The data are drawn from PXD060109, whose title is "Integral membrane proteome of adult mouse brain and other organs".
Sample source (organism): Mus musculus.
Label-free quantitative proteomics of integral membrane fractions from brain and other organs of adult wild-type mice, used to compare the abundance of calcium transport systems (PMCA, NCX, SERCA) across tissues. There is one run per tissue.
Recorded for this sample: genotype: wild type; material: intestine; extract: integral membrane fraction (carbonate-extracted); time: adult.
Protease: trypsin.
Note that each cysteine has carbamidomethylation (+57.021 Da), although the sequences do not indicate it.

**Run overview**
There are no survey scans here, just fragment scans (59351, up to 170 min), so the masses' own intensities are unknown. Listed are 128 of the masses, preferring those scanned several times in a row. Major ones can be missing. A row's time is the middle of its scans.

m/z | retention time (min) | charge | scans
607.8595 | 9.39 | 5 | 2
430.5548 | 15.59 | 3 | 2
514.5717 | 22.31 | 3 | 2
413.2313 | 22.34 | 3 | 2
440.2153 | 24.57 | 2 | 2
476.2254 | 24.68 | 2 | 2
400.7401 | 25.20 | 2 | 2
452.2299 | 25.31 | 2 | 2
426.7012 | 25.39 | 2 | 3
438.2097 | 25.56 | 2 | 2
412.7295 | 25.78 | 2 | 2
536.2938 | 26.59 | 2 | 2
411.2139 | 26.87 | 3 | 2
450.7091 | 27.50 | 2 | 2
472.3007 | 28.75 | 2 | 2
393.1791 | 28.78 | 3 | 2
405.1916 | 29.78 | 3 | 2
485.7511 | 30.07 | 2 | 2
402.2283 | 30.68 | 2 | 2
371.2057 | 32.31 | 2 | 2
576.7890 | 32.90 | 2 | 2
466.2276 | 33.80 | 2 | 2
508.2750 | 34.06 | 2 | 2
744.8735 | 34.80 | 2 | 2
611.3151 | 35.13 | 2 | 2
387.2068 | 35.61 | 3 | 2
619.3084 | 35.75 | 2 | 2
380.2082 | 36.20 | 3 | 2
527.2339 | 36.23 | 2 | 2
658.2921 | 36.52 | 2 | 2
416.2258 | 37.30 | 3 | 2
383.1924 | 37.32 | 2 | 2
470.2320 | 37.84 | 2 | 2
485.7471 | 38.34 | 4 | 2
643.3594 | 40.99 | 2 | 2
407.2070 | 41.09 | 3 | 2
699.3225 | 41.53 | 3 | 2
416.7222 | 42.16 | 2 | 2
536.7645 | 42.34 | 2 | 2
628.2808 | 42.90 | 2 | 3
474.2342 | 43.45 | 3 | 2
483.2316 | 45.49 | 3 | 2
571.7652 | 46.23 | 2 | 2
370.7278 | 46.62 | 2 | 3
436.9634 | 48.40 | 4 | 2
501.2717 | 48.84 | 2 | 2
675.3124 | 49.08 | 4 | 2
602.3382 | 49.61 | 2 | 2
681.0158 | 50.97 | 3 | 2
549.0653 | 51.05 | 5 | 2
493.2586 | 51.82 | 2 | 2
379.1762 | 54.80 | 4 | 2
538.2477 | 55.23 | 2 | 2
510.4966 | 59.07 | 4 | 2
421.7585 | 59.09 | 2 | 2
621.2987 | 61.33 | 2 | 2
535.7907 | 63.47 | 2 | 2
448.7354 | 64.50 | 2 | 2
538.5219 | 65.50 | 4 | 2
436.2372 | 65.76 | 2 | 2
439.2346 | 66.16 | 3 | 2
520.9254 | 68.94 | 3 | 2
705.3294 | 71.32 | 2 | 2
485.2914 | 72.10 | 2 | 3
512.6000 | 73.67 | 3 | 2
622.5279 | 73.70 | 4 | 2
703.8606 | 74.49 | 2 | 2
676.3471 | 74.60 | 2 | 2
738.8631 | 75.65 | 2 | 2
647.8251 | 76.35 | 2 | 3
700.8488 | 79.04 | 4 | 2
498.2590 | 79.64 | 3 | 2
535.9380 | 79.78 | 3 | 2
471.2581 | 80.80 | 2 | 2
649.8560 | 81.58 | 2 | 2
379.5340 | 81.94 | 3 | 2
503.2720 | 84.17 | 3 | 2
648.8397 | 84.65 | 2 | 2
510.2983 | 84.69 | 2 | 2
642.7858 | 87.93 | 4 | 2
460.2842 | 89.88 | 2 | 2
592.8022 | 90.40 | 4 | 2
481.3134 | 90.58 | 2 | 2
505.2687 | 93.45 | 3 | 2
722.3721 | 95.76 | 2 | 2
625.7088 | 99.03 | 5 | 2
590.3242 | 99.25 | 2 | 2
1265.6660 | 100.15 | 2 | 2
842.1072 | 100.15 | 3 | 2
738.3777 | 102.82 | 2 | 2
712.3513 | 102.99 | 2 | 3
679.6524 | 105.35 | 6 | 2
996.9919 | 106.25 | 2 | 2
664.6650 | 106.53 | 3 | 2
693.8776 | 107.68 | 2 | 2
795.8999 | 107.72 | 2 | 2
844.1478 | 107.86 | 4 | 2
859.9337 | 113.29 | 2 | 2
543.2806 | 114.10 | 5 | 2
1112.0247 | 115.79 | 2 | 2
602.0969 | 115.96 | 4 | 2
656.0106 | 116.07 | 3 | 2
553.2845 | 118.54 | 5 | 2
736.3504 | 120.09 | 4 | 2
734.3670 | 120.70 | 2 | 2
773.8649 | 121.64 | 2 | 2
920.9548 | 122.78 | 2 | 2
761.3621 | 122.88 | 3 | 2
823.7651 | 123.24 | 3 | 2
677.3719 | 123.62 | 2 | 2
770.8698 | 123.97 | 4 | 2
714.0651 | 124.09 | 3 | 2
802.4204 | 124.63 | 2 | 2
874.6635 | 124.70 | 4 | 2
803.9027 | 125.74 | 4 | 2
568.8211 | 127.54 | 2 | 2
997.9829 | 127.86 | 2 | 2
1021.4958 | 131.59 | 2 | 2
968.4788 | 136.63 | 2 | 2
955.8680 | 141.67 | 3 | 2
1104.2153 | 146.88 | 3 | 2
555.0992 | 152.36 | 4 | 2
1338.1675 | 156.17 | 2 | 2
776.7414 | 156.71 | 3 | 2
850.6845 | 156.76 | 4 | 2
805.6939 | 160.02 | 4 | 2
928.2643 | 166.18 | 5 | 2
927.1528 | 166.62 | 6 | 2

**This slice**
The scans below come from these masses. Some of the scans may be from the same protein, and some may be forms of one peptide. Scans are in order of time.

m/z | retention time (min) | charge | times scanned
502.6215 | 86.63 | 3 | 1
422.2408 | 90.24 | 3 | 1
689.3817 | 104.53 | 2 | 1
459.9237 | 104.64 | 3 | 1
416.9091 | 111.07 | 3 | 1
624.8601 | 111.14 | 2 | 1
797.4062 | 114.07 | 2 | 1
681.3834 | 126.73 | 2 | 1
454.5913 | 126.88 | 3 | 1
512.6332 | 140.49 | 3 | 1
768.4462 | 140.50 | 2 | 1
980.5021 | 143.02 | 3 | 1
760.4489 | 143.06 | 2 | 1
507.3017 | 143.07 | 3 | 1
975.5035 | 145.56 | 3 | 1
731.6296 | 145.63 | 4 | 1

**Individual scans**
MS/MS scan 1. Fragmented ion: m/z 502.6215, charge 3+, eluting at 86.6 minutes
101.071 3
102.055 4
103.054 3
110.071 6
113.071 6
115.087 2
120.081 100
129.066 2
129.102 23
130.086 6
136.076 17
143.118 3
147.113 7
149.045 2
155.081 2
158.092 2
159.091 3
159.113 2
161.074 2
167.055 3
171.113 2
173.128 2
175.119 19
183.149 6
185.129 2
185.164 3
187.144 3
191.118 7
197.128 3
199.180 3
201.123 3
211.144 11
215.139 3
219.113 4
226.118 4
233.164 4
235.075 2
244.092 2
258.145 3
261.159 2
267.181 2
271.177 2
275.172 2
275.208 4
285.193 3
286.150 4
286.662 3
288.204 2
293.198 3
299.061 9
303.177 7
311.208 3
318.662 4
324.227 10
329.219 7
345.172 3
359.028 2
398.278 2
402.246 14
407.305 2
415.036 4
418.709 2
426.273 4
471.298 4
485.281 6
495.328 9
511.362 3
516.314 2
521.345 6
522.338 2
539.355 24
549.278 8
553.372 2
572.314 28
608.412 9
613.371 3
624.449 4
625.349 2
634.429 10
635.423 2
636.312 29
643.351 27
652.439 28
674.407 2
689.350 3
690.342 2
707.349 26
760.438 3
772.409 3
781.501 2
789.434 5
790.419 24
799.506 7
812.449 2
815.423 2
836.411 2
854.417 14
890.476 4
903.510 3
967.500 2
Peak identities: 175.119 [y1] | 303.177 [y2] | 402.246 [y3] | 549.278 [y4] | 636.312 [y5] | 318.662 [y5(2+)] | 707.349 [y6] | 854.417 [y7] | 967.500 [y8] | 329.219 [b3] | 426.273 [b4] | 539.355 [b5] | 652.439 [b6] | 799.506 [b7] | 158.092 [y1-NH3] | 286.150 [y2-NH3] | 485.281 [y4-CH4SO] | 572.314 [y5-CH4SO] | 286.662 [y5-CH4SO(2+)] | 643.351 [y6-CH4SO] | 345.172 [y6-H2O(2+)] | 790.419 [y7-CH4SO] | 836.411 [y7-H2O] | 418.709 [y7-H2O(2+)] | 903.510 [y8-CH4SO] | 311.208 [b3-H2O] | 521.345 [b5-H2O] | 634.429 [b6-H2O] | 781.501 [b7-H2O] | 398.278 [a4] | 511.362 [a5] | 173.128 [TV-CO internal] | 183.149 [PL-CO internal] | 191.118 [FA-CO internal] | 197.128 [VP internal] | 201.123 [TV internal] | 211.144 [PL internal] | 219.113 [FA internal] | 233.164 [LF-CO internal] | 235.075 [SM[Oxidation] internal] | 261.159 [LF internal] | 324.227 [PLL internal] | 471.298 [PLLF internal] | 101.071 [immonium Q] | 120.081 [immonium F]
Possible sequences:
1) KTVPLLFASM[Oxidation]VQR (secure)
Protein: Long-chain fatty acid transport protein 4 (Slc27a4, Q91VE0)

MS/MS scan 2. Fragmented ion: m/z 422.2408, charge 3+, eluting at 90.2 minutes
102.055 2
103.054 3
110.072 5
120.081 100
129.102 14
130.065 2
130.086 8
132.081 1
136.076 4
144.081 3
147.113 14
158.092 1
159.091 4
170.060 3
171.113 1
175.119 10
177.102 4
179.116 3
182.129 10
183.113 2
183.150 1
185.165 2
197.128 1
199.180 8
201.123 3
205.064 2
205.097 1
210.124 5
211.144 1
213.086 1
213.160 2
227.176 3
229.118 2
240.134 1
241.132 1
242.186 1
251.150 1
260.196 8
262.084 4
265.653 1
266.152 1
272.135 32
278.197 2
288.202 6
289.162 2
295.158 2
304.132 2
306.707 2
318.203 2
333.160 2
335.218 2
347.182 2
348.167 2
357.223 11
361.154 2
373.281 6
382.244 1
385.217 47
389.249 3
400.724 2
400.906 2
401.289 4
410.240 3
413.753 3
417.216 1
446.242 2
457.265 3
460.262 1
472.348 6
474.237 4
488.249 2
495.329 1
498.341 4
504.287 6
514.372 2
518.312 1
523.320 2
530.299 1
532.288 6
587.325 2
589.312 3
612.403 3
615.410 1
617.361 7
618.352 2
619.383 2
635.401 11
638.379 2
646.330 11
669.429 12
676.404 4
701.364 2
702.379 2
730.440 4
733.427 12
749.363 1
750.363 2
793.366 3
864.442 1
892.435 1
Peak identities: 147.113 [y1] | 260.196 [y2] | 373.281 [y3] | 472.348 [y4] | 619.383 [y5] | 676.404 [y6] | 733.427 [y7] | 272.135 [b2] | 385.217 [b3] | 532.288 [b4] | 589.312 [b5] | 295.158 [b5(2+)] | 646.330 [b6] | 793.366 [b7] | 892.435 [b8] | 129.102 [y1-H2O] | 130.086 [y1-NH3] | 242.186 [y2-H2O] | 612.403 [y6-CH4SO] | 669.429 [y7-CH4SO] | 357.223 [a3] | 864.442 [a8] | 400.906 [precursor-CH4SO(3+)] | 177.102 [FG-CO internal] | 185.165 [VL-CO internal] | 199.180 [LL-CO internal] | 201.123 [DI-CO internal] | 205.064 [GM[Oxidation] internal] | 205.097 [FG internal] | 213.160 [VL internal] | 227.176 [LL internal] | 229.118 [DI internal] | 262.084 [GGM[Oxidation] internal] | 304.132 [GM[Oxidation]V internal] | 361.154 [GGM[Oxidation]V internal] | 417.216 [GM[Oxidation]VL internal] | 120.081 [immonium F]
Possible sequences:
1) RDIFGGM[Oxidation]VLLK (secure)
Protein: Long-chain fatty acid transport protein 4 (Slc27a4, Q91VE0)

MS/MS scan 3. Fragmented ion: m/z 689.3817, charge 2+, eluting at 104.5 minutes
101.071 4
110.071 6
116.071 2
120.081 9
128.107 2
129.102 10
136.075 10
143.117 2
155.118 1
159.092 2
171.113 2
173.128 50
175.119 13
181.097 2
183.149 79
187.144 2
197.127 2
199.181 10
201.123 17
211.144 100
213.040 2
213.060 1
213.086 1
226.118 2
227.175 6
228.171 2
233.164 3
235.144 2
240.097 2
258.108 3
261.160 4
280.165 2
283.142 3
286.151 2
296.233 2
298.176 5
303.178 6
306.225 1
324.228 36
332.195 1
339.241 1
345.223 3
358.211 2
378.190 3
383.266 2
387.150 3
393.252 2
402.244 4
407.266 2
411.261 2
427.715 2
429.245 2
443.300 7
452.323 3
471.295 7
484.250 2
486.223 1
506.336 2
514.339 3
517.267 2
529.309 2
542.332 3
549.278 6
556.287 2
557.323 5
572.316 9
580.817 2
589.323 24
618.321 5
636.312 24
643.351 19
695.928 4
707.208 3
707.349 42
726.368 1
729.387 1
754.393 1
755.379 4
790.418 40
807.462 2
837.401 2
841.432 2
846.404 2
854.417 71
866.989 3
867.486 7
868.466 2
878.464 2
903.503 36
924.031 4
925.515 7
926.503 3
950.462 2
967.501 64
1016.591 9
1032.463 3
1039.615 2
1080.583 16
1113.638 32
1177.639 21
Relative to scan 1, the neutral mass is about 128.09 Da lighter. Recurring here: scan 1's y1, y2, y3, y4, y5, y6, y7 and y8. Moved by the same mass: scan 1's b3 to 201.123 (b2 here), b4 to 298.176 (b3 here), b5 to 411.261 (b4 here).
Peak identities: 175.119 [y1] | 303.178 [y2] | 402.244 [y3] | 549.278 [y4] | 636.312 [y5] | 707.349 [y6] | 854.417 [y7] | 427.715 [y7(2+)] | 967.501 [y8] | 484.250 [y8(2+)] | 1080.583 [y9] | 1177.639 [y10] | 589.323 [y10(2+)] | 201.123 [b2] | 298.176 [b3] | 411.261 [b4] | 286.151 [y2-NH3] | 572.316 [y5-CH4SO] | 643.351 [y6-CH4SO] | 790.418 [y7-CH4SO] | 903.503 [y8-CH4SO] | 1016.591 [y9-CH4SO] | 1113.638 [y10-CH4SO] | 557.323 [y10-CH4SO(2+)] | 280.165 [b3-H2O] | 393.252 [b4-H2O] | 506.336 [b5-H2O] | 173.128 [a2] | 383.266 [a4] | 183.149 [PL-CO internal] | 197.127 [VP internal] | 199.181 [LL-CO internal] | 211.144 [PL internal] | 227.175 [LL internal] | 233.164 [LF-CO internal] | 261.160 [LF internal] | 324.228 [PLL internal] | 332.195 [LFA internal] | 471.295 [PLLF internal] | 542.332 [PLLFA internal] | 101.071 [immonium Q] | 120.081 [immonium F]
Possible sequences:
1) TVPLLFASM[Oxidation]VQR (secure)
Protein: Long-chain fatty acid transport protein 4 (Slc27a4, Q91VE0)

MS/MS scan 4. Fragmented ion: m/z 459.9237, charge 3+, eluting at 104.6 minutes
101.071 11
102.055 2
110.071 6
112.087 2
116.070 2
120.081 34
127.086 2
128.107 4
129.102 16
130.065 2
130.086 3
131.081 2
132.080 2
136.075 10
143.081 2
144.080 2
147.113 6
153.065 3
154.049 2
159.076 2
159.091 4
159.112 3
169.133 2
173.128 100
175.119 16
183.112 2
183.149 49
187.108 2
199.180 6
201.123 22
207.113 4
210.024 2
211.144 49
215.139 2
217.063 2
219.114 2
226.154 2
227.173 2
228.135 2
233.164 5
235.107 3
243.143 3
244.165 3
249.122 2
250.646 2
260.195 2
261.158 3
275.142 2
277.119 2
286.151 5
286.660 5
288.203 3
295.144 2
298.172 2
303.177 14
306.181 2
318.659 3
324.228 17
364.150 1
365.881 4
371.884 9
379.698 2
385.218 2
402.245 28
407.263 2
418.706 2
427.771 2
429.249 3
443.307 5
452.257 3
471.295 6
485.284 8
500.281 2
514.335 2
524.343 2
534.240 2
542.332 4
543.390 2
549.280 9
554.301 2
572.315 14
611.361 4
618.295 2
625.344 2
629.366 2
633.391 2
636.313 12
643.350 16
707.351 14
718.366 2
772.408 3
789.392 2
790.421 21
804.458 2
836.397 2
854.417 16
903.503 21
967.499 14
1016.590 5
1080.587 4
Same neutral mass as scan 3, in a different charge state and at about the same time. The peaks in common include scan 3's y2, y3, y4, y5, y6, y7, y8 and y9.
Peak identities: 175.119 [y1] | 303.177 [y2] | 402.245 [y3] | 549.280 [y4] | 275.142 [y4(2+)] | 636.313 [y5] | 318.659 [y5(2+)] | 707.351 [y6] | 854.417 [y7] | 967.499 [y8] | 1080.587 [y9] | 201.123 [b2] | 298.172 [b3] | 524.343 [b5] | 286.151 [y2-NH3] | 385.218 [y3-NH3] | 485.284 [y4-CH4SO] | 243.143 [y4-CH4SO(2+)] | 572.315 [y5-CH4SO] | 618.295 [y5-H2O] | 286.660 [y5-CH4SO(2+)] | 643.350 [y6-CH4SO] | 790.421 [y7-CH4SO] | 418.706 [y7-H2O(2+)] | 903.503 [y8-CH4SO] | 1016.590 [y9-CH4SO] | 183.112 [b2-H2O] | 173.128 [a2] | 131.081 [AS-CO internal] | 159.076 [AS internal] | 183.149 [PL-CO internal] | 199.180 [LL-CO internal] | 211.144 [PL internal] | 219.114 [FA internal] | 227.173 [LL internal] | 228.135 [VQ internal] | 233.164 [LF-CO internal] | 261.158 [LF internal] | 324.228 [PLL internal] | 471.295 [PLLF internal] | 542.332 [PLLFA internal] | 629.366 [PLLFAS internal] | 101.071 [immonium Q] | 112.087 [immonium R-NH3] | 120.081 [immonium F]
Possible sequences:
1) TVPLLFASM[Oxidation]VQR (secure)
Protein: Long-chain fatty acid transport protein 4 (Slc27a4, Q91VE0)

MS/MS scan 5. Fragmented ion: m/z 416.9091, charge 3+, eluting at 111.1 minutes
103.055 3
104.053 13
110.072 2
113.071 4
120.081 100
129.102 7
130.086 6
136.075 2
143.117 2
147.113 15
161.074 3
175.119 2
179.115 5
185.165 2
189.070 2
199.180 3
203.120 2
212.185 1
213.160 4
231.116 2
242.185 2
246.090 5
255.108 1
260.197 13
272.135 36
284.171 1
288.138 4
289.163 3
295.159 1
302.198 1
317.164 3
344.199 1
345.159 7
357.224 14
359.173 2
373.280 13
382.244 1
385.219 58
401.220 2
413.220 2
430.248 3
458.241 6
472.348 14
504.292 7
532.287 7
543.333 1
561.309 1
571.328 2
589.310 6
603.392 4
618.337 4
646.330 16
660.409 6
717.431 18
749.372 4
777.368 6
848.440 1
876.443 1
Against scan 2, this peptide measures about 16.00 Da lighter. Recurring here: that scan's b4, b5, b5(2+), b6, y1, y2, y3 and y4. Moved by the same mass: that scan's b7 to 777.368, b8 to 876.443, y5 to 603.392, y6 to 660.409, y7 to 717.431.
Peak identities: 147.113 [y1] | 260.197 [y2] | 373.280 [y3] | 472.348 [y4] | 603.392 [y5] | 302.198 [y5(2+)] | 660.409 [y6] | 717.431 [y7] | 272.135 [b2] | 385.219 [b3] | 532.287 [b4] | 589.310 [b5] | 295.159 [b5(2+)] | 646.330 [b6] | 777.368 [b7] | 876.443 [b8] | 129.102 [y1-H2O] | 130.086 [y1-NH3] | 242.185 [y2-H2O] | 255.108 [b2-NH3] | 357.224 [a3] | 504.292 [a4] | 618.337 [a6] | 749.372 [a7] | 848.440 [a8] | 161.074 [GM-CO internal] | 185.165 [VL-CO internal] | 189.070 [GM internal] | 203.120 [MV-CO internal] | 213.160 [VL internal] | 231.116 [MV internal] | 246.090 [GGM internal] | 288.138 [GMV internal] | 344.199 [MVL internal] | 345.159 [GGMV internal] | 401.220 [GMVL internal] | 104.053 [immonium M] | 120.081 [immonium F]
Possible sequences:
1) RDIFGGMVLLK (secure)
Protein: Long-chain fatty acid transport protein 4 (Slc27a4, Q91VE0)

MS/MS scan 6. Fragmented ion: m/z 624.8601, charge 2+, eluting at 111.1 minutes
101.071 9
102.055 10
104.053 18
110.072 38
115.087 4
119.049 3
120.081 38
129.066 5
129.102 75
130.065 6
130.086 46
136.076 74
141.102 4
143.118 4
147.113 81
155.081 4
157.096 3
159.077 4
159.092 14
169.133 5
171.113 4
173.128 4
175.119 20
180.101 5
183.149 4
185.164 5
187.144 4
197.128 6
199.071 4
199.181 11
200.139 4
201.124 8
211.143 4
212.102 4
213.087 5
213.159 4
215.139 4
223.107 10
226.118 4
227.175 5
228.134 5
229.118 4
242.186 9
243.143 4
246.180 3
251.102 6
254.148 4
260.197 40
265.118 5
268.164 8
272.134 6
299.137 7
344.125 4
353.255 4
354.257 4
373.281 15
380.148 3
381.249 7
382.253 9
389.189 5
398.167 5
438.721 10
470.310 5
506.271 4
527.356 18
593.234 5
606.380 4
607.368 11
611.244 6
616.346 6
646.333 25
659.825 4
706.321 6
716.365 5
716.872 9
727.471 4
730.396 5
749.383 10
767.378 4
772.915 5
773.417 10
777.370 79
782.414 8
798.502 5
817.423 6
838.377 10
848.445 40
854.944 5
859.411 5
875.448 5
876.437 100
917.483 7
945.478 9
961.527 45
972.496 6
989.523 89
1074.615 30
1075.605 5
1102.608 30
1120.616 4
The same neutral mass as scan 5, at another charge and at about the same time. The peaks in common include scan 5's b2, b6, b7, b8, y1, y2 and y3.
Peak identities: 147.113 [y1] | 260.197 [y2] | 373.281 [y3] | 272.134 [b2] | 646.333 [b6] | 777.370 [b7] | 389.189 [b7(2+)] | 876.437 [b8] | 438.721 [b8(2+)] | 989.523 [b9] | 1102.608 [b10] | 129.102 [y1-H2O] | 130.086 [y1-NH3] | 242.186 [y2-H2O] | 859.411 [b8-NH3] | 972.496 [b9-NH3] | 848.445 [a8] | 961.527 [a9] | 1074.615 [a10] | 616.346 [precursor-NH3(2+)] | 185.164 [VL-CO internal] | 199.181 [LL-CO internal] | 201.124 [DI-CO internal] | 213.159 [VL internal] | 227.175 [LL internal] | 229.118 [DI internal] | 104.053 [immonium M] | 120.081 [immonium F]
Possible sequences:
1) RDIFGGMVLLK (secure)
Protein: Long-chain fatty acid transport protein 4 (Slc27a4, Q91VE0)
Probable second peptide in the scan: ARPGEITGYMATVPGLLK (3+, m/z 625.34): 527.356 [y5] | 727.471 [y7] | 782.414 [b8] | 945.478 [b9]

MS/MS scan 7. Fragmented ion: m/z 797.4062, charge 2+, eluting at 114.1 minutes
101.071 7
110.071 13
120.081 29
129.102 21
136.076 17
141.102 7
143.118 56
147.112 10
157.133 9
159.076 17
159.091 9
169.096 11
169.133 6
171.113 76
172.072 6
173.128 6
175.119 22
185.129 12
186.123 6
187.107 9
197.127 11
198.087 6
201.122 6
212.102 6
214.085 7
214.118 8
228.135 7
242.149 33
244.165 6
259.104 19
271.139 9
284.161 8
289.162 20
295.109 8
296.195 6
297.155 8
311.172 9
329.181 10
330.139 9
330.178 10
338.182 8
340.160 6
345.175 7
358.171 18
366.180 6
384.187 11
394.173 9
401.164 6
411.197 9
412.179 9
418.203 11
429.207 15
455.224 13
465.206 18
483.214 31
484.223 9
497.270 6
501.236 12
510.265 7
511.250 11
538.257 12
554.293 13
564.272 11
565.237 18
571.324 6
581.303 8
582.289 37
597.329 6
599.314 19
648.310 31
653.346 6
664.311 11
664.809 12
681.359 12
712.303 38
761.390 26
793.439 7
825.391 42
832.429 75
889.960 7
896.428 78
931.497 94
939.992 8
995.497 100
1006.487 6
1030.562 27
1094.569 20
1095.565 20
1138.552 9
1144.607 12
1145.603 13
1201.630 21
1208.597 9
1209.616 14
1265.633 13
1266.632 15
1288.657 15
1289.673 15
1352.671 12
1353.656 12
Peak identities: 175.119 [y1] | 289.162 [y2] | 418.203 [y3] | 565.237 [y4] | 712.303 [y5] | 825.391 [y6] | 896.428 [y7] | 995.497 [y8] | 1094.569 [y9] | 1208.597 [y10] | 1265.633 [y11] | 1352.671 [y12] | 171.113 [b2] | 242.149 [b3] | 329.181 [b4] | 599.314 [b7] | 648.310 [y5-CH4SO] | 761.390 [y6-CH4SO] | 832.429 [y7-CH4SO] | 931.497 [y8-CH4SO] | 1030.562 [y9-CH4SO] | 1144.607 [y10-CH4SO] | 1201.630 [y11-CH4SO] | 1288.657 [y12-CH4SO] | 311.172 [b4-H2O] | 483.214 [b6-NH3] | 581.303 [b7-H2O] | 582.289 [b7-NH3] | 681.359 [b8-NH3] | 143.118 [a2] | 157.133 [LA-CO internal] | 159.076 [AS internal] | 172.072 [GN internal] | 185.129 [LA internal] | 186.123 [NV-CO internal] | 214.118 [NV internal] | 259.104 [SGN internal] | 271.139 [GNV internal] | 295.109 [FM[Oxidation] internal] | 330.139 [ASGN internal] | 358.171 [SGNV internal] | 120.081 [immonium F] | 1095.565 [y9 13C] | 1145.603 [y10-CH4SO 13C] | 1266.632 [y11 13C]
Possible sequences:
1) GLASGNVVALFM[Oxidation]ENR (secure)
Protein: Long-chain fatty acid transport protein 4 (Slc27a4, Q91VE0)

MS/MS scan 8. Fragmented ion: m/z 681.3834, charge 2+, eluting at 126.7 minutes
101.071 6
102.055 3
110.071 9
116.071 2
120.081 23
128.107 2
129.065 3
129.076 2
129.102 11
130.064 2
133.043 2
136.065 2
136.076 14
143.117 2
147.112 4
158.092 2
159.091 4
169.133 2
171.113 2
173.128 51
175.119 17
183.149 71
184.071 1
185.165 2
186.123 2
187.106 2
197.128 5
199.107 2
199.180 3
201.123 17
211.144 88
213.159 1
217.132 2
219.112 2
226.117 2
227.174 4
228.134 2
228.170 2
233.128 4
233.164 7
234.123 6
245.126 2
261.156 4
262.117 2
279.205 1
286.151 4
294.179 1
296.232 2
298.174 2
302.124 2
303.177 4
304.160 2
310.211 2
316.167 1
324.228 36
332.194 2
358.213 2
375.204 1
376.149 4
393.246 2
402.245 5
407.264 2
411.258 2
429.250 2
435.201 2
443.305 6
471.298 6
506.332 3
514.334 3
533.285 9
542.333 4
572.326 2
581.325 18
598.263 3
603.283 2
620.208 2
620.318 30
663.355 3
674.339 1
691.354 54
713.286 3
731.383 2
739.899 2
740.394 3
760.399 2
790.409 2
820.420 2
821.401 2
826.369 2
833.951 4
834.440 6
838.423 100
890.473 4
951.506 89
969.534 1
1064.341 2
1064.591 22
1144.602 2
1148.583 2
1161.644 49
Against scan 3, this peptide measures about 16.00 Da lighter. Shared peaks include that scan's b2, b3, b4, y1, y2 and y3. Shifted by that mass: that scan's y4 to 533.285, y5 to 620.318, y6 to 691.354, y7 to 838.423, y8 to 951.506.
Peak identities: 175.119 [y1] | 303.177 [y2] | 402.245 [y3] | 533.285 [y4] | 620.318 [y5] | 691.354 [y6] | 838.423 [y7] | 951.506 [y8] | 1064.591 [y9] | 1161.644 [y10] | 581.325 [y10(2+)] | 201.123 [b2] | 298.174 [b3] | 411.258 [b4] | 158.092 [y1-NH3] | 286.151 [y2-NH3] | 821.401 [y7-NH3] | 572.326 [y10-H2O(2+)] | 393.246 [b4-H2O] | 506.332 [b5-H2O] | 173.128 [a2] | 169.133 [VP-CO internal] | 183.149 [PL-CO internal] | 197.128 [VP internal] | 199.180 [LL-CO internal] | 211.144 [PL internal] | 219.112 [FA internal] | 227.174 [LL internal] | 228.134 [VQ internal] | 310.211 [VPL internal] | 324.228 [PLL internal] | 332.194 [LFA internal] | 471.298 [PLLF internal] | 542.333 [PLLFA internal] | 101.071 [immonium Q] | 120.081 [immonium F]
Possible sequences:
1) TVPLLFASMVQR (secure)
Protein: Long-chain fatty acid transport protein 4 (Slc27a4, Q91VE0)

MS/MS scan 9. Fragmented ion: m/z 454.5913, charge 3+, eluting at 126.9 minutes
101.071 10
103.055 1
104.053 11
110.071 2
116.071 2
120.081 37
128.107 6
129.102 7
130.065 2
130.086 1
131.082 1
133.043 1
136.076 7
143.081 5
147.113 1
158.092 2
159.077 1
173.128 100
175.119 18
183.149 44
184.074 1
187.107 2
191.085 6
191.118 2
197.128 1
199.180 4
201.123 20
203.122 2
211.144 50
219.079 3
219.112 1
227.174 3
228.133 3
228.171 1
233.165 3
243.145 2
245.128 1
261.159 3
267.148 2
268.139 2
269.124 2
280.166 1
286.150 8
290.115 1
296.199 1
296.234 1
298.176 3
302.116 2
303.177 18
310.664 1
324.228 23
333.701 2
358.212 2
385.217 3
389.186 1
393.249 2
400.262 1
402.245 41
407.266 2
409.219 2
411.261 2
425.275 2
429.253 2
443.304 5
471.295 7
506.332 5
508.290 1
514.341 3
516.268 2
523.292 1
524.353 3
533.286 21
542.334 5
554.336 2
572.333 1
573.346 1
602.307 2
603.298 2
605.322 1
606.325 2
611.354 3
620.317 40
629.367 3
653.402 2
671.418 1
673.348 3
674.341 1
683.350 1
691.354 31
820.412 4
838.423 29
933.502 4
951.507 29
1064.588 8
The same neutral mass as scan 8, in a different charge state and at about the same time. Recurring here: that scan's y2, y3, y4, y5, y6, y7, y8 and y9.
Peak identities: 175.119 [y1] | 303.177 [y2] | 402.245 [y3] | 533.286 [y4] | 267.148 [y4(2+)] | 620.317 [y5] | 310.664 [y5(2+)] | 691.354 [y6] | 838.423 [y7] | 951.507 [y8] | 1064.588 [y9] | 201.123 [b2] | 298.176 [b3] | 411.261 [b4] | 671.418 [b6] | 158.092 [y1-NH3] | 286.150 [y2-NH3] | 385.217 [y3-NH3] | 602.307 [y5-H2O] | 673.348 [y6-H2O] | 820.412 [y7-H2O] | 933.502 [y8-H2O] | 280.166 [b3-H2O] | 393.249 [b4-H2O] | 506.332 [b5-H2O] | 653.402 [b6-H2O] | 173.128 [a2] | 131.082 [AS-CO internal] | 159.077 [AS internal] | 183.149 [PL-CO internal] | 191.085 [SM-CO internal] | 191.118 [FA-CO internal] | 197.128 [VP internal] | 199.180 [LL-CO internal] | 211.144 [PL internal] | 219.079 [SM internal] | 219.112 [FA internal] | 227.174 [LL internal] | 228.133 [VQ internal] | 233.165 [LF-CO internal] | 261.159 [LF internal] | 290.115 [ASM internal] | 324.228 [PLL internal] | 389.186 [ASMV internal] | 471.295 [PLLF internal] | 542.334 [PLLFA internal] | 629.367 [PLLFAS internal] | 101.071 [immonium Q] | 104.053 [immonium M] | 120.081 [immonium F]
Possible sequences:
1) TVPLLFASMVQR (secure)
Protein: Long-chain fatty acid transport protein 4 (Slc27a4, Q91VE0)

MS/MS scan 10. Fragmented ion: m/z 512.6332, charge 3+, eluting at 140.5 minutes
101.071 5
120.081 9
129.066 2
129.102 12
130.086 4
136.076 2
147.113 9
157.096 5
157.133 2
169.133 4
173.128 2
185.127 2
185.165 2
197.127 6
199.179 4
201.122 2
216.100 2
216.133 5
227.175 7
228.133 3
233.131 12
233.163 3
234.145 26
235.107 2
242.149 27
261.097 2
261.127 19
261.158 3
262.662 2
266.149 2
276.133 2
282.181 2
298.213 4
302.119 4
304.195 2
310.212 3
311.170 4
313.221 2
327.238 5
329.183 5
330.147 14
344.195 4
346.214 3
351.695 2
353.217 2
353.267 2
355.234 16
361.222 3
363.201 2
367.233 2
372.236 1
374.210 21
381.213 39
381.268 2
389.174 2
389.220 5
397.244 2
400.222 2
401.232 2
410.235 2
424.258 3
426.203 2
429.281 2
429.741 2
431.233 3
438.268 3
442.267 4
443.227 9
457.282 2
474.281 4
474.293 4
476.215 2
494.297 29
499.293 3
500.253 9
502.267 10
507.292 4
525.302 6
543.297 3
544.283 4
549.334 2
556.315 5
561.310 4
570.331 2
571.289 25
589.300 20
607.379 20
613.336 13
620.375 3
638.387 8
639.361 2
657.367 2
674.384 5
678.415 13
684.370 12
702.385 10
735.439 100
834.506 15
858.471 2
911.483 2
Peak identities: 147.113 [y1] | 234.145 [y2] | 381.213 [y3] | 494.297 [y4] | 607.379 [y5] | 304.195 [y5(2+)] | 678.415 [y6] | 735.439 [y7] | 834.506 [y8] | 638.387 [y13(2+)] | 261.127 [b2] | 374.210 [b3] | 431.233 [b4] | 502.267 [b5] | 589.300 [b6] | 702.385 [b7] | 858.471 [b9] | 129.102 [y1-H2O] | 130.086 [y1-NH3] | 216.133 [y2-H2O] | 363.201 [y3-H2O] | 197.127 [b2-CH4SO] | 310.212 [b3-CH4SO] | 367.233 [b4-CH4SO] | 438.268 [b5-CH4SO] | 525.302 [b6-CH4SO] | 571.289 [b6-H2O] | 684.370 [b7-H2O] | 233.131 [a2] | 346.214 [a3] | 561.310 [a6] | 101.071 [GA-CO internal] | 129.066 [GA internal] | 157.096 [VG internal] | 157.133 [AL-CO internal] | 173.128 [SL-CO internal] | 185.127 [AL internal] | 199.179 [LL-CO internal] | 201.122 [SL internal] | 227.175 [LL internal] | 228.133 [VGA internal] | 233.163 [LF-CO internal] | 235.107 [FS internal] | 242.149 [LGA internal] | 261.158 [LF internal] | 298.213 [ALL internal] | 329.183 [LGAS internal] | 355.234 [LLGA internal] | 120.081 [immonium F]
Possible sequences:
1) M[Oxidation]LLGASLVGALLFSK (secure)
Protein: Long-chain fatty acid transport protein 4 (Slc27a4, Q91VE0)

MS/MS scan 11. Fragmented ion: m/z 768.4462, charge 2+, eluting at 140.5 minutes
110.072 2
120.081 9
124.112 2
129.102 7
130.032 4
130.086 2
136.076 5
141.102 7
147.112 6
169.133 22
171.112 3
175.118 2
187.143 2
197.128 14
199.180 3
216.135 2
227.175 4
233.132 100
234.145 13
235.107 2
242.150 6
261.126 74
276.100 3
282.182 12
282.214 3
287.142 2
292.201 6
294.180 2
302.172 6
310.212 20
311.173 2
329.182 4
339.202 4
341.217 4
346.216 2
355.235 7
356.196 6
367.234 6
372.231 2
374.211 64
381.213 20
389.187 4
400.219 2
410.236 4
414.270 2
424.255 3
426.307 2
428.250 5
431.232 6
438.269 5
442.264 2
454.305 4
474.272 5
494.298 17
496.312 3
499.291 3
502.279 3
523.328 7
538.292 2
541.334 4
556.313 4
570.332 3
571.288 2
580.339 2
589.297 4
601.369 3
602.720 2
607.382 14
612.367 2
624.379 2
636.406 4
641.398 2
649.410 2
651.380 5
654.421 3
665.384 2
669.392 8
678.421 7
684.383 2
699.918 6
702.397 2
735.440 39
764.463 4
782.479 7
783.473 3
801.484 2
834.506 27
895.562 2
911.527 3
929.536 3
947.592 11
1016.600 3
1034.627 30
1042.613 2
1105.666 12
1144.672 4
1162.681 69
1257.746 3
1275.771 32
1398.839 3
The same neutral mass as scan 10, at another charge and at about the same time. Shared peaks include scan 10's y1, y2, y3, y4, y5, y6, y7 and y8.
Peak identities: 147.112 [y1] | 234.145 [y2] | 381.213 [y3] | 494.298 [y4] | 607.382 [y5] | 678.421 [y6] | 735.440 [y7] | 834.506 [y8] | 947.592 [y9] | 1034.627 [y10] | 1105.666 [y11] | 1162.681 [y12] | 1275.771 [y13] | 261.126 [b2] | 374.211 [b3] | 431.232 [b4] | 589.297 [b6] | 129.102 [y1-H2O] | 130.086 [y1-NH3] | 216.135 [y2-H2O] | 1144.672 [y12-H2O] | 1257.746 [y13-H2O] | 197.128 [b2-CH4SO] | 310.212 [b3-CH4SO] | 356.196 [b3-H2O] | 367.234 [b4-CH4SO] | 438.269 [b5-CH4SO] | 571.288 [b6-H2O] | 684.383 [b7-H2O] | 233.132 [a2] | 346.216 [a3] | 171.112 [LG internal] | 199.180 [LL-CO internal] | 227.175 [LL internal] | 235.107 [FS internal] | 242.150 [LGA internal] | 329.182 [LGAS internal] | 341.217 [LVGA internal] | 355.235 [LLGA internal] | 120.081 [immonium F]
Possible sequences:
1) M[Oxidation]LLGASLVGALLFSK (secure)
Protein: Long-chain fatty acid transport protein 4 (Slc27a4, Q91VE0)

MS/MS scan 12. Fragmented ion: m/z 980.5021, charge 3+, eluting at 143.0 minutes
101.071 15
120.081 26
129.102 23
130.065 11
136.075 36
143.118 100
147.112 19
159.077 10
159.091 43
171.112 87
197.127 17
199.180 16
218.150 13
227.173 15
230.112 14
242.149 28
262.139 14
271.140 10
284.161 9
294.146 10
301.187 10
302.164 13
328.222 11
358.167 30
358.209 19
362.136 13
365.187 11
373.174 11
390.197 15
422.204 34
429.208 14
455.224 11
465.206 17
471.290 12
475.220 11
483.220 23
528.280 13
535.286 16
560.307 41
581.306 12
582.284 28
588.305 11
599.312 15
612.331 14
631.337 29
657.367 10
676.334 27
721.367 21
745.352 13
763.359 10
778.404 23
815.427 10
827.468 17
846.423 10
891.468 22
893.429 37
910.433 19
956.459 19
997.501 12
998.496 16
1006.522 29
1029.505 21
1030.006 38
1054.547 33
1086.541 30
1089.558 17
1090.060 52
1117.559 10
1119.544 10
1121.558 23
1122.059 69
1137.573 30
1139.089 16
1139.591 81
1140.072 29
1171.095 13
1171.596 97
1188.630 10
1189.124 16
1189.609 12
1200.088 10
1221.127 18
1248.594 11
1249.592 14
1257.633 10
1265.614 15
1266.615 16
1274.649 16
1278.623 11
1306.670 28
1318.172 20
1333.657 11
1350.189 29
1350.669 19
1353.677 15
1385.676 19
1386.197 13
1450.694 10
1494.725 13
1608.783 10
Relative to scan 7, the neutral mass is about 1345.69 Da heavier. Recurring here: scan 7's b2, b3 and b7.
Peak identities: 147.112 [y1] | 218.150 [y2] | 365.187 [y3] | 422.204 [y4] | 535.286 [y5] | 721.367 [y6] | 891.468 [y8] | 1029.505 [y17(2+)] | 1121.558 [y19(2+)] | 1171.095 [y20(2+)] | 171.112 [b2] | 242.149 [b3] | 599.312 [b7] | 129.102 [y1-H2O] | 301.187 [y3-CH4SO] | 358.209 [y4-CH4SO] | 471.290 [y5-CH4SO] | 657.367 [y6-CH4SO] | 997.501 [y17-CH4SO(2+)] | 1089.558 [y19-CH4SO(2+)] | 1139.089 [y20-CH4SO(2+)] | 483.220 [b6-NH3] | 581.306 [b7-H2O] | 582.284 [b7-NH3] | 1385.676 [b14-H2O] | 893.429 [b17-NH3(2+)] | 143.118 [a2] | 271.140 [GNV internal] | 120.081 [immonium F] | 159.091 [immonium W] | 1030.006 [y17(2+) 13C]
Possible sequences:
1) GLASGNVVALFMENRNEFVGLWLGM[Oxidation]AK (probable)
Protein: Long-chain fatty acid transport protein 4 (Slc27a4, Q91VE0)

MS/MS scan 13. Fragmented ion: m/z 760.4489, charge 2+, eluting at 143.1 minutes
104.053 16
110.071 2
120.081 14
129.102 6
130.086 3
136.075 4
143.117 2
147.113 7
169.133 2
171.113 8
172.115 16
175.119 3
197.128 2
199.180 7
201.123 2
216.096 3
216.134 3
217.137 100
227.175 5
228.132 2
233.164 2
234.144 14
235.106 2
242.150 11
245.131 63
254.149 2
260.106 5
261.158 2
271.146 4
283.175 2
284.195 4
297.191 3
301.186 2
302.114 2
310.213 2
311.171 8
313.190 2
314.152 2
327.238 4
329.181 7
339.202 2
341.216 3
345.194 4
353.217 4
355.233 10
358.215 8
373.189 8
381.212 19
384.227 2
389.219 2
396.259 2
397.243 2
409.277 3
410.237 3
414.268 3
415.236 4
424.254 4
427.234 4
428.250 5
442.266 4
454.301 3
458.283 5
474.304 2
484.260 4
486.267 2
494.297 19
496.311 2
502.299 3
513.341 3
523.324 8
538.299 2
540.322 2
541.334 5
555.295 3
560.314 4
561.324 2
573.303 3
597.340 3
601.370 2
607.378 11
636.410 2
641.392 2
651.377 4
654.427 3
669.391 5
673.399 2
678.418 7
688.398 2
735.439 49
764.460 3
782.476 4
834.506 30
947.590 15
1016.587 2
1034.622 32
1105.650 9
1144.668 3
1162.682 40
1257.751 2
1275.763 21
Compared with scan 10, the neutral mass is about 15.99 Da lighter. Shared peaks include scan 10's y1, y2, y3, y4, y5, y6, y7 and y8. Shifted by that mass: that scan's b2 to 245.131, b3 to 358.215, b4 to 415.236, b6 to 573.303.
Peak identities: 147.113 [y1] | 234.144 [y2] | 381.212 [y3] | 494.297 [y4] | 607.378 [y5] | 678.418 [y6] | 735.439 [y7] | 834.506 [y8] | 947.590 [y9] | 1034.622 [y10] | 1105.650 [y11] | 1162.682 [y12] | 1275.763 [y13] | 245.131 [b2] | 358.215 [b3] | 415.236 [b4] | 573.303 [b6] | 129.102 [y1-H2O] | 130.086 [y1-NH3] | 216.134 [y2-H2O] | 1144.668 [y12-H2O] | 1257.751 [y13-H2O] | 555.295 [b6-H2O] | 217.137 [a2] | 143.117 [LG-CO internal] | 171.113 [LG internal] | 199.180 [LL-CO internal] | 201.123 [SL internal] | 216.096 [GAS internal] | 227.175 [LL internal] | 228.132 [VGA internal] | 233.164 [LF-CO internal] | 235.106 [FS internal] | 242.150 [LGA internal] | 261.158 [LF internal] | 284.195 [LLG internal] | 329.181 [LGAS internal] | 341.216 [LVGA internal] | 355.233 [LLGA internal] | 104.053 [immonium M] | 120.081 [immonium F]
Possible sequences:
1) MLLGASLVGALLFSK (secure)
Protein: Long-chain fatty acid transport protein 4 (Slc27a4, Q91VE0)

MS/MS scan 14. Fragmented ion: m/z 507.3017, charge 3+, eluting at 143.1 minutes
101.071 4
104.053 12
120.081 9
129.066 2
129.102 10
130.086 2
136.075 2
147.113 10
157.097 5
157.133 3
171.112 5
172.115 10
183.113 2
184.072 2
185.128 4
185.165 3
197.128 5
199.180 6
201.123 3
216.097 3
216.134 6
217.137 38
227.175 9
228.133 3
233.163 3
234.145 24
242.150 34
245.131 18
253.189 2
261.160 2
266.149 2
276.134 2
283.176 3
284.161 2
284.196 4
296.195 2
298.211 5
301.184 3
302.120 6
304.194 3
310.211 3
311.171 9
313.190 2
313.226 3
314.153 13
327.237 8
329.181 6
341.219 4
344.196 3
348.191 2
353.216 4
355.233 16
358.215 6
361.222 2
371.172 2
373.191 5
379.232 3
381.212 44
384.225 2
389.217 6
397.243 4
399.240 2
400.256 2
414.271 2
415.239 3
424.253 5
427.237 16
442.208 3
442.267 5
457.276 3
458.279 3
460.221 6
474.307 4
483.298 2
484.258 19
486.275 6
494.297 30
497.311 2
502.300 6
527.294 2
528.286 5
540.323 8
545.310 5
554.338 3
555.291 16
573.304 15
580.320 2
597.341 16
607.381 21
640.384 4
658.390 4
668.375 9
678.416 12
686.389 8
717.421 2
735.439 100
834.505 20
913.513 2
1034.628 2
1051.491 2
The same neutral mass as scan 13, at another charge and at about the same time. Shared peaks include scan 13's y2, y3, y4, y5, y6, y7, y8 and y10.
Peak identities: 147.113 [y1] | 234.145 [y2] | 381.212 [y3] | 494.297 [y4] | 607.381 [y5] | 304.194 [y5(2+)] | 678.416 [y6] | 735.439 [y7] | 834.505 [y8] | 1034.628 [y10] | 245.131 [b2] | 358.215 [b3] | 415.239 [b4] | 486.275 [b5] | 573.304 [b6] | 686.389 [b7] | 913.513 [b10] | 129.102 [y1-H2O] | 130.086 [y1-NH3] | 216.134 [y2-H2O] | 717.421 [y7-H2O] | 555.291 [b6-H2O] | 668.375 [b7-H2O] | 217.137 [a2] | 458.279 [a5] | 545.310 [a6] | 658.390 [a7] | 101.071 [GA-CO internal] | 129.066 [GA internal] | 157.097 [VG internal] | 157.133 [AL-CO internal] | 171.112 [LG internal] | 183.113 [SL-H2O internal] | 185.128 [AL internal] | 199.180 [LL-CO internal] | 201.123 [SL internal] | 216.097 [GAS internal] | 227.175 [LL internal] | 228.133 [VGA internal] | 233.163 [LF-CO internal] | 242.150 [LGA internal] | 261.160 [LF internal] | 284.196 [LLG internal] | 298.211 [ALL internal] | 329.181 [LGAS internal] | 341.219 [LVGA internal] | 348.191 [LFS internal] | 355.233 [LLGA internal] | 104.053 [immonium M] | 120.081 [immonium F]
Possible sequences:
1) MLLGASLVGALLFSK (secure)
Protein: Long-chain fatty acid transport protein 4 (Slc27a4, Q91VE0)

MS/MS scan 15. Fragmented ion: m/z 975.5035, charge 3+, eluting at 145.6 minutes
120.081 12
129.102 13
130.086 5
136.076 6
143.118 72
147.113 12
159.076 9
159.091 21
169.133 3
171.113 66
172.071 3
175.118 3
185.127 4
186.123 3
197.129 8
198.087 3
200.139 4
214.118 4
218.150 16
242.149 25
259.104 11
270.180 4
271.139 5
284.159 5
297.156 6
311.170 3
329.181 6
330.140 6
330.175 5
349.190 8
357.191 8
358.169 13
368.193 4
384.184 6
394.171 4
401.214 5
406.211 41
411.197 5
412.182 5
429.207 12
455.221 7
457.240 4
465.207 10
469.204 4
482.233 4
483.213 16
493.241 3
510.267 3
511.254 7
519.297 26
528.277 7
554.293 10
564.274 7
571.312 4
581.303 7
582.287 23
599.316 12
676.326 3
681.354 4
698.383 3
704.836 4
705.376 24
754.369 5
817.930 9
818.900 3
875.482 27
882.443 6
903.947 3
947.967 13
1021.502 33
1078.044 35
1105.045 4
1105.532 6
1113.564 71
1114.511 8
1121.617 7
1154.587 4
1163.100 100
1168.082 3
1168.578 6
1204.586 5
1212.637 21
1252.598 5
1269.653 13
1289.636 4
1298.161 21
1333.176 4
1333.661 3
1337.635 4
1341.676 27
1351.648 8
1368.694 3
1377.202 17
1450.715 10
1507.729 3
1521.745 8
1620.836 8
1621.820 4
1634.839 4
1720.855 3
Peak identities: 147.113 [y1] | 218.150 [y2] | 349.190 [y3] | 406.211 [y4] | 519.297 [y5] | 705.376 [y6] | 875.482 [y8] | 1121.617 [y10] | 1634.839 [y14] | 817.930 [y14(2+)] | 882.443 [y15(2+)] | 947.967 [y16(2+)] | 1021.502 [y17(2+)] | 1078.044 [y18(2+)] | 1113.564 [y19(2+)] | 1163.100 [y20(2+)] | 1212.637 [y21(2+)] | 1269.653 [y22(2+)] | 1298.161 [y23(2+)] | 1341.676 [y24(2+)] | 1377.202 [y25(2+)] | 171.113 [b2] | 242.149 [b3] | 329.181 [b4] | 599.316 [b7] | 698.383 [b8] | 129.102 [y1-H2O] | 130.086 [y1-NH3] | 200.139 [y2-H2O] | 1105.045 [y19-NH3(2+)] | 1154.587 [y20-NH3(2+)] | 1333.176 [y24-NH3(2+)] | 1368.694 [y25-NH3(2+)] | 311.170 [b4-H2O] | 368.193 [b5-H2O] | 482.233 [b6-H2O] | 581.303 [b7-H2O] | 582.287 [b7-NH3] | 681.354 [b8-NH3] | 143.118 [a2] | 159.076 [AS internal] | 172.071 [GN internal] | 185.127 [LA internal] | 186.123 [NV-CO internal] | 214.118 [NV internal] | 259.104 [SGN internal] | 270.180 [VVA internal] | 271.139 [GNV internal] | 330.140 [ASGN internal] | 357.191 [GLW internal] | 120.081 [immonium F] | 159.091 [immonium W]
Possible sequences:
1) GLASGNVVALFMENRNEFVGLWLGMAK with an M+1 precursor (secure)
Protein: Long-chain fatty acid transport protein 4 (Slc27a4, Q91VE0)

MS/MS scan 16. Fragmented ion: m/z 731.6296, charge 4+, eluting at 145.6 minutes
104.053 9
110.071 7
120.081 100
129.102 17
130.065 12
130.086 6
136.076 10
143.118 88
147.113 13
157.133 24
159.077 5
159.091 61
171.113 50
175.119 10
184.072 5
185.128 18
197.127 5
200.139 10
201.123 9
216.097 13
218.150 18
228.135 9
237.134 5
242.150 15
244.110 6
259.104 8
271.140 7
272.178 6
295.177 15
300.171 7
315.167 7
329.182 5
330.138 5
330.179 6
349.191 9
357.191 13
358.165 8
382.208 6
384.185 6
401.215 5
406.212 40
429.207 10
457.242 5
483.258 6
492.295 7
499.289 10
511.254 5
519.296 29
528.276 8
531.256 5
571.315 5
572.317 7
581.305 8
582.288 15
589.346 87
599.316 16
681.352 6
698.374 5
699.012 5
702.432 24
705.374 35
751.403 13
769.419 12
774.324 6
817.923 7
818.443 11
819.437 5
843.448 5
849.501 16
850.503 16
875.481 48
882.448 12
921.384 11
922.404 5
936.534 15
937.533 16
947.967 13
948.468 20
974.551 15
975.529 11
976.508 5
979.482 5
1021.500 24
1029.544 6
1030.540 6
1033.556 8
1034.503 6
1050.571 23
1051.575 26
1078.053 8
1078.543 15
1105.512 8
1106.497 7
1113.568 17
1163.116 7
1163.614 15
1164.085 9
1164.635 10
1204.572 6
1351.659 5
Against scan 12, the neutral mass is about 16.00 Da lighter. The peaks in common include that scan's b2, b3, b7, y1 and y2. Moved by the same mass: that scan's y3 to 349.191, y4 to 406.212, y5 to 519.296, y6 to 705.374, y8 to 875.481.
Peak identities: 147.113 [y1] | 218.150 [y2] | 349.191 [y3] | 406.212 [y4] | 519.296 [y5] | 705.374 [y6] | 875.481 [y8] | 974.551 [y9] | 817.923 [y14(2+)] | 882.448 [y15(2+)] | 947.967 [y16(2+)] | 1021.500 [y17(2+)] | 1078.053 [y18(2+)] | 1113.568 [y19(2+)] | 171.113 [b2] | 242.150 [b3] | 329.182 [b4] | 599.316 [b7] | 769.419 [b9] | 129.102 [y1-H2O] | 130.086 [y1-NH3] | 200.139 [y2-H2O] | 201.123 [y2-NH3] | 401.215 [y7-NH3(2+)] | 581.305 [b7-H2O] | 582.288 [b7-NH3] | 681.352 [b8-NH3] | 751.403 [b9-H2O] | 143.118 [a2] | 157.133 [LA-CO internal] | 159.077 [AS internal] | 185.128 [LA internal] | 216.097 [ASG internal] | 259.104 [SGN internal] | 271.140 [GNV internal] | 272.178 [LW-CO internal] | 300.171 [LW internal] | 330.138 [ASGN internal] | 357.191 [GLW internal] | 104.053 [immonium M] | 120.081 [immonium F] | 159.091 [immonium W] | 948.468 [y16(2+) 13C]
Possible sequences:
1) GLASGNVVALFMENRNEFVGLWLGMAK (secure)
Protein: Long-chain fatty acid transport protein 4 (Slc27a4, Q91VE0)

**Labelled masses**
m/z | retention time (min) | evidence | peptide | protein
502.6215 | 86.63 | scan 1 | KTVPLLFASM[Oxidation]VQR | Slc27a4
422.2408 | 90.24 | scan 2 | RDIFGGM[Oxidation]VLLK | Slc27a4
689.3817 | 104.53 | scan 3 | TVPLLFASM[Oxidation]VQR | Slc27a4
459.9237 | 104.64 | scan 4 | TVPLLFASM[Oxidation]VQR | Slc27a4
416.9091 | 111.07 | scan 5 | RDIFGGMVLLK | Slc27a4
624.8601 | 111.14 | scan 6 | RDIFGGMVLLK | Slc27a4
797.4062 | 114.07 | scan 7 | GLASGNVVALFM[Oxidation]ENR | Slc27a4
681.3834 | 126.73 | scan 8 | TVPLLFASMVQR | Slc27a4
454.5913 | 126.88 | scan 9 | TVPLLFASMVQR | Slc27a4
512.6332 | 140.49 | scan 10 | M[Oxidation]LLGASLVGALLFSK | Slc27a4
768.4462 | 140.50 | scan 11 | M[Oxidation]LLGASLVGALLFSK | Slc27a4
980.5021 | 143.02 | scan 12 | GLASGNVVALFMENRNEFVGLWLGM[Oxidation]AK | Slc27a4
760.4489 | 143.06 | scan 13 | MLLGASLVGALLFSK | Slc27a4
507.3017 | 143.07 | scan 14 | MLLGASLVGALLFSK | Slc27a4
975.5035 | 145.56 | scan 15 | GLASGNVVALFMENRNEFVGLWLGMAK with an M+1 precursor | Slc27a4
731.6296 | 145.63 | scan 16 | GLASGNVVALFMENRNEFVGLWLGMAK | Slc27a4

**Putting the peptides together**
- Scans 1, 2, 3, 4, 5, 6, 7, 8, 9, 10, 11, 12, 13, 14, 15 and 16: 6 peptides of Long-chain fatty acid transport protein 4 (Slc27a4, Q91VE0). These scans cover residues 1-15, 51-61, 74-86 and 122-148 of its 643 residues.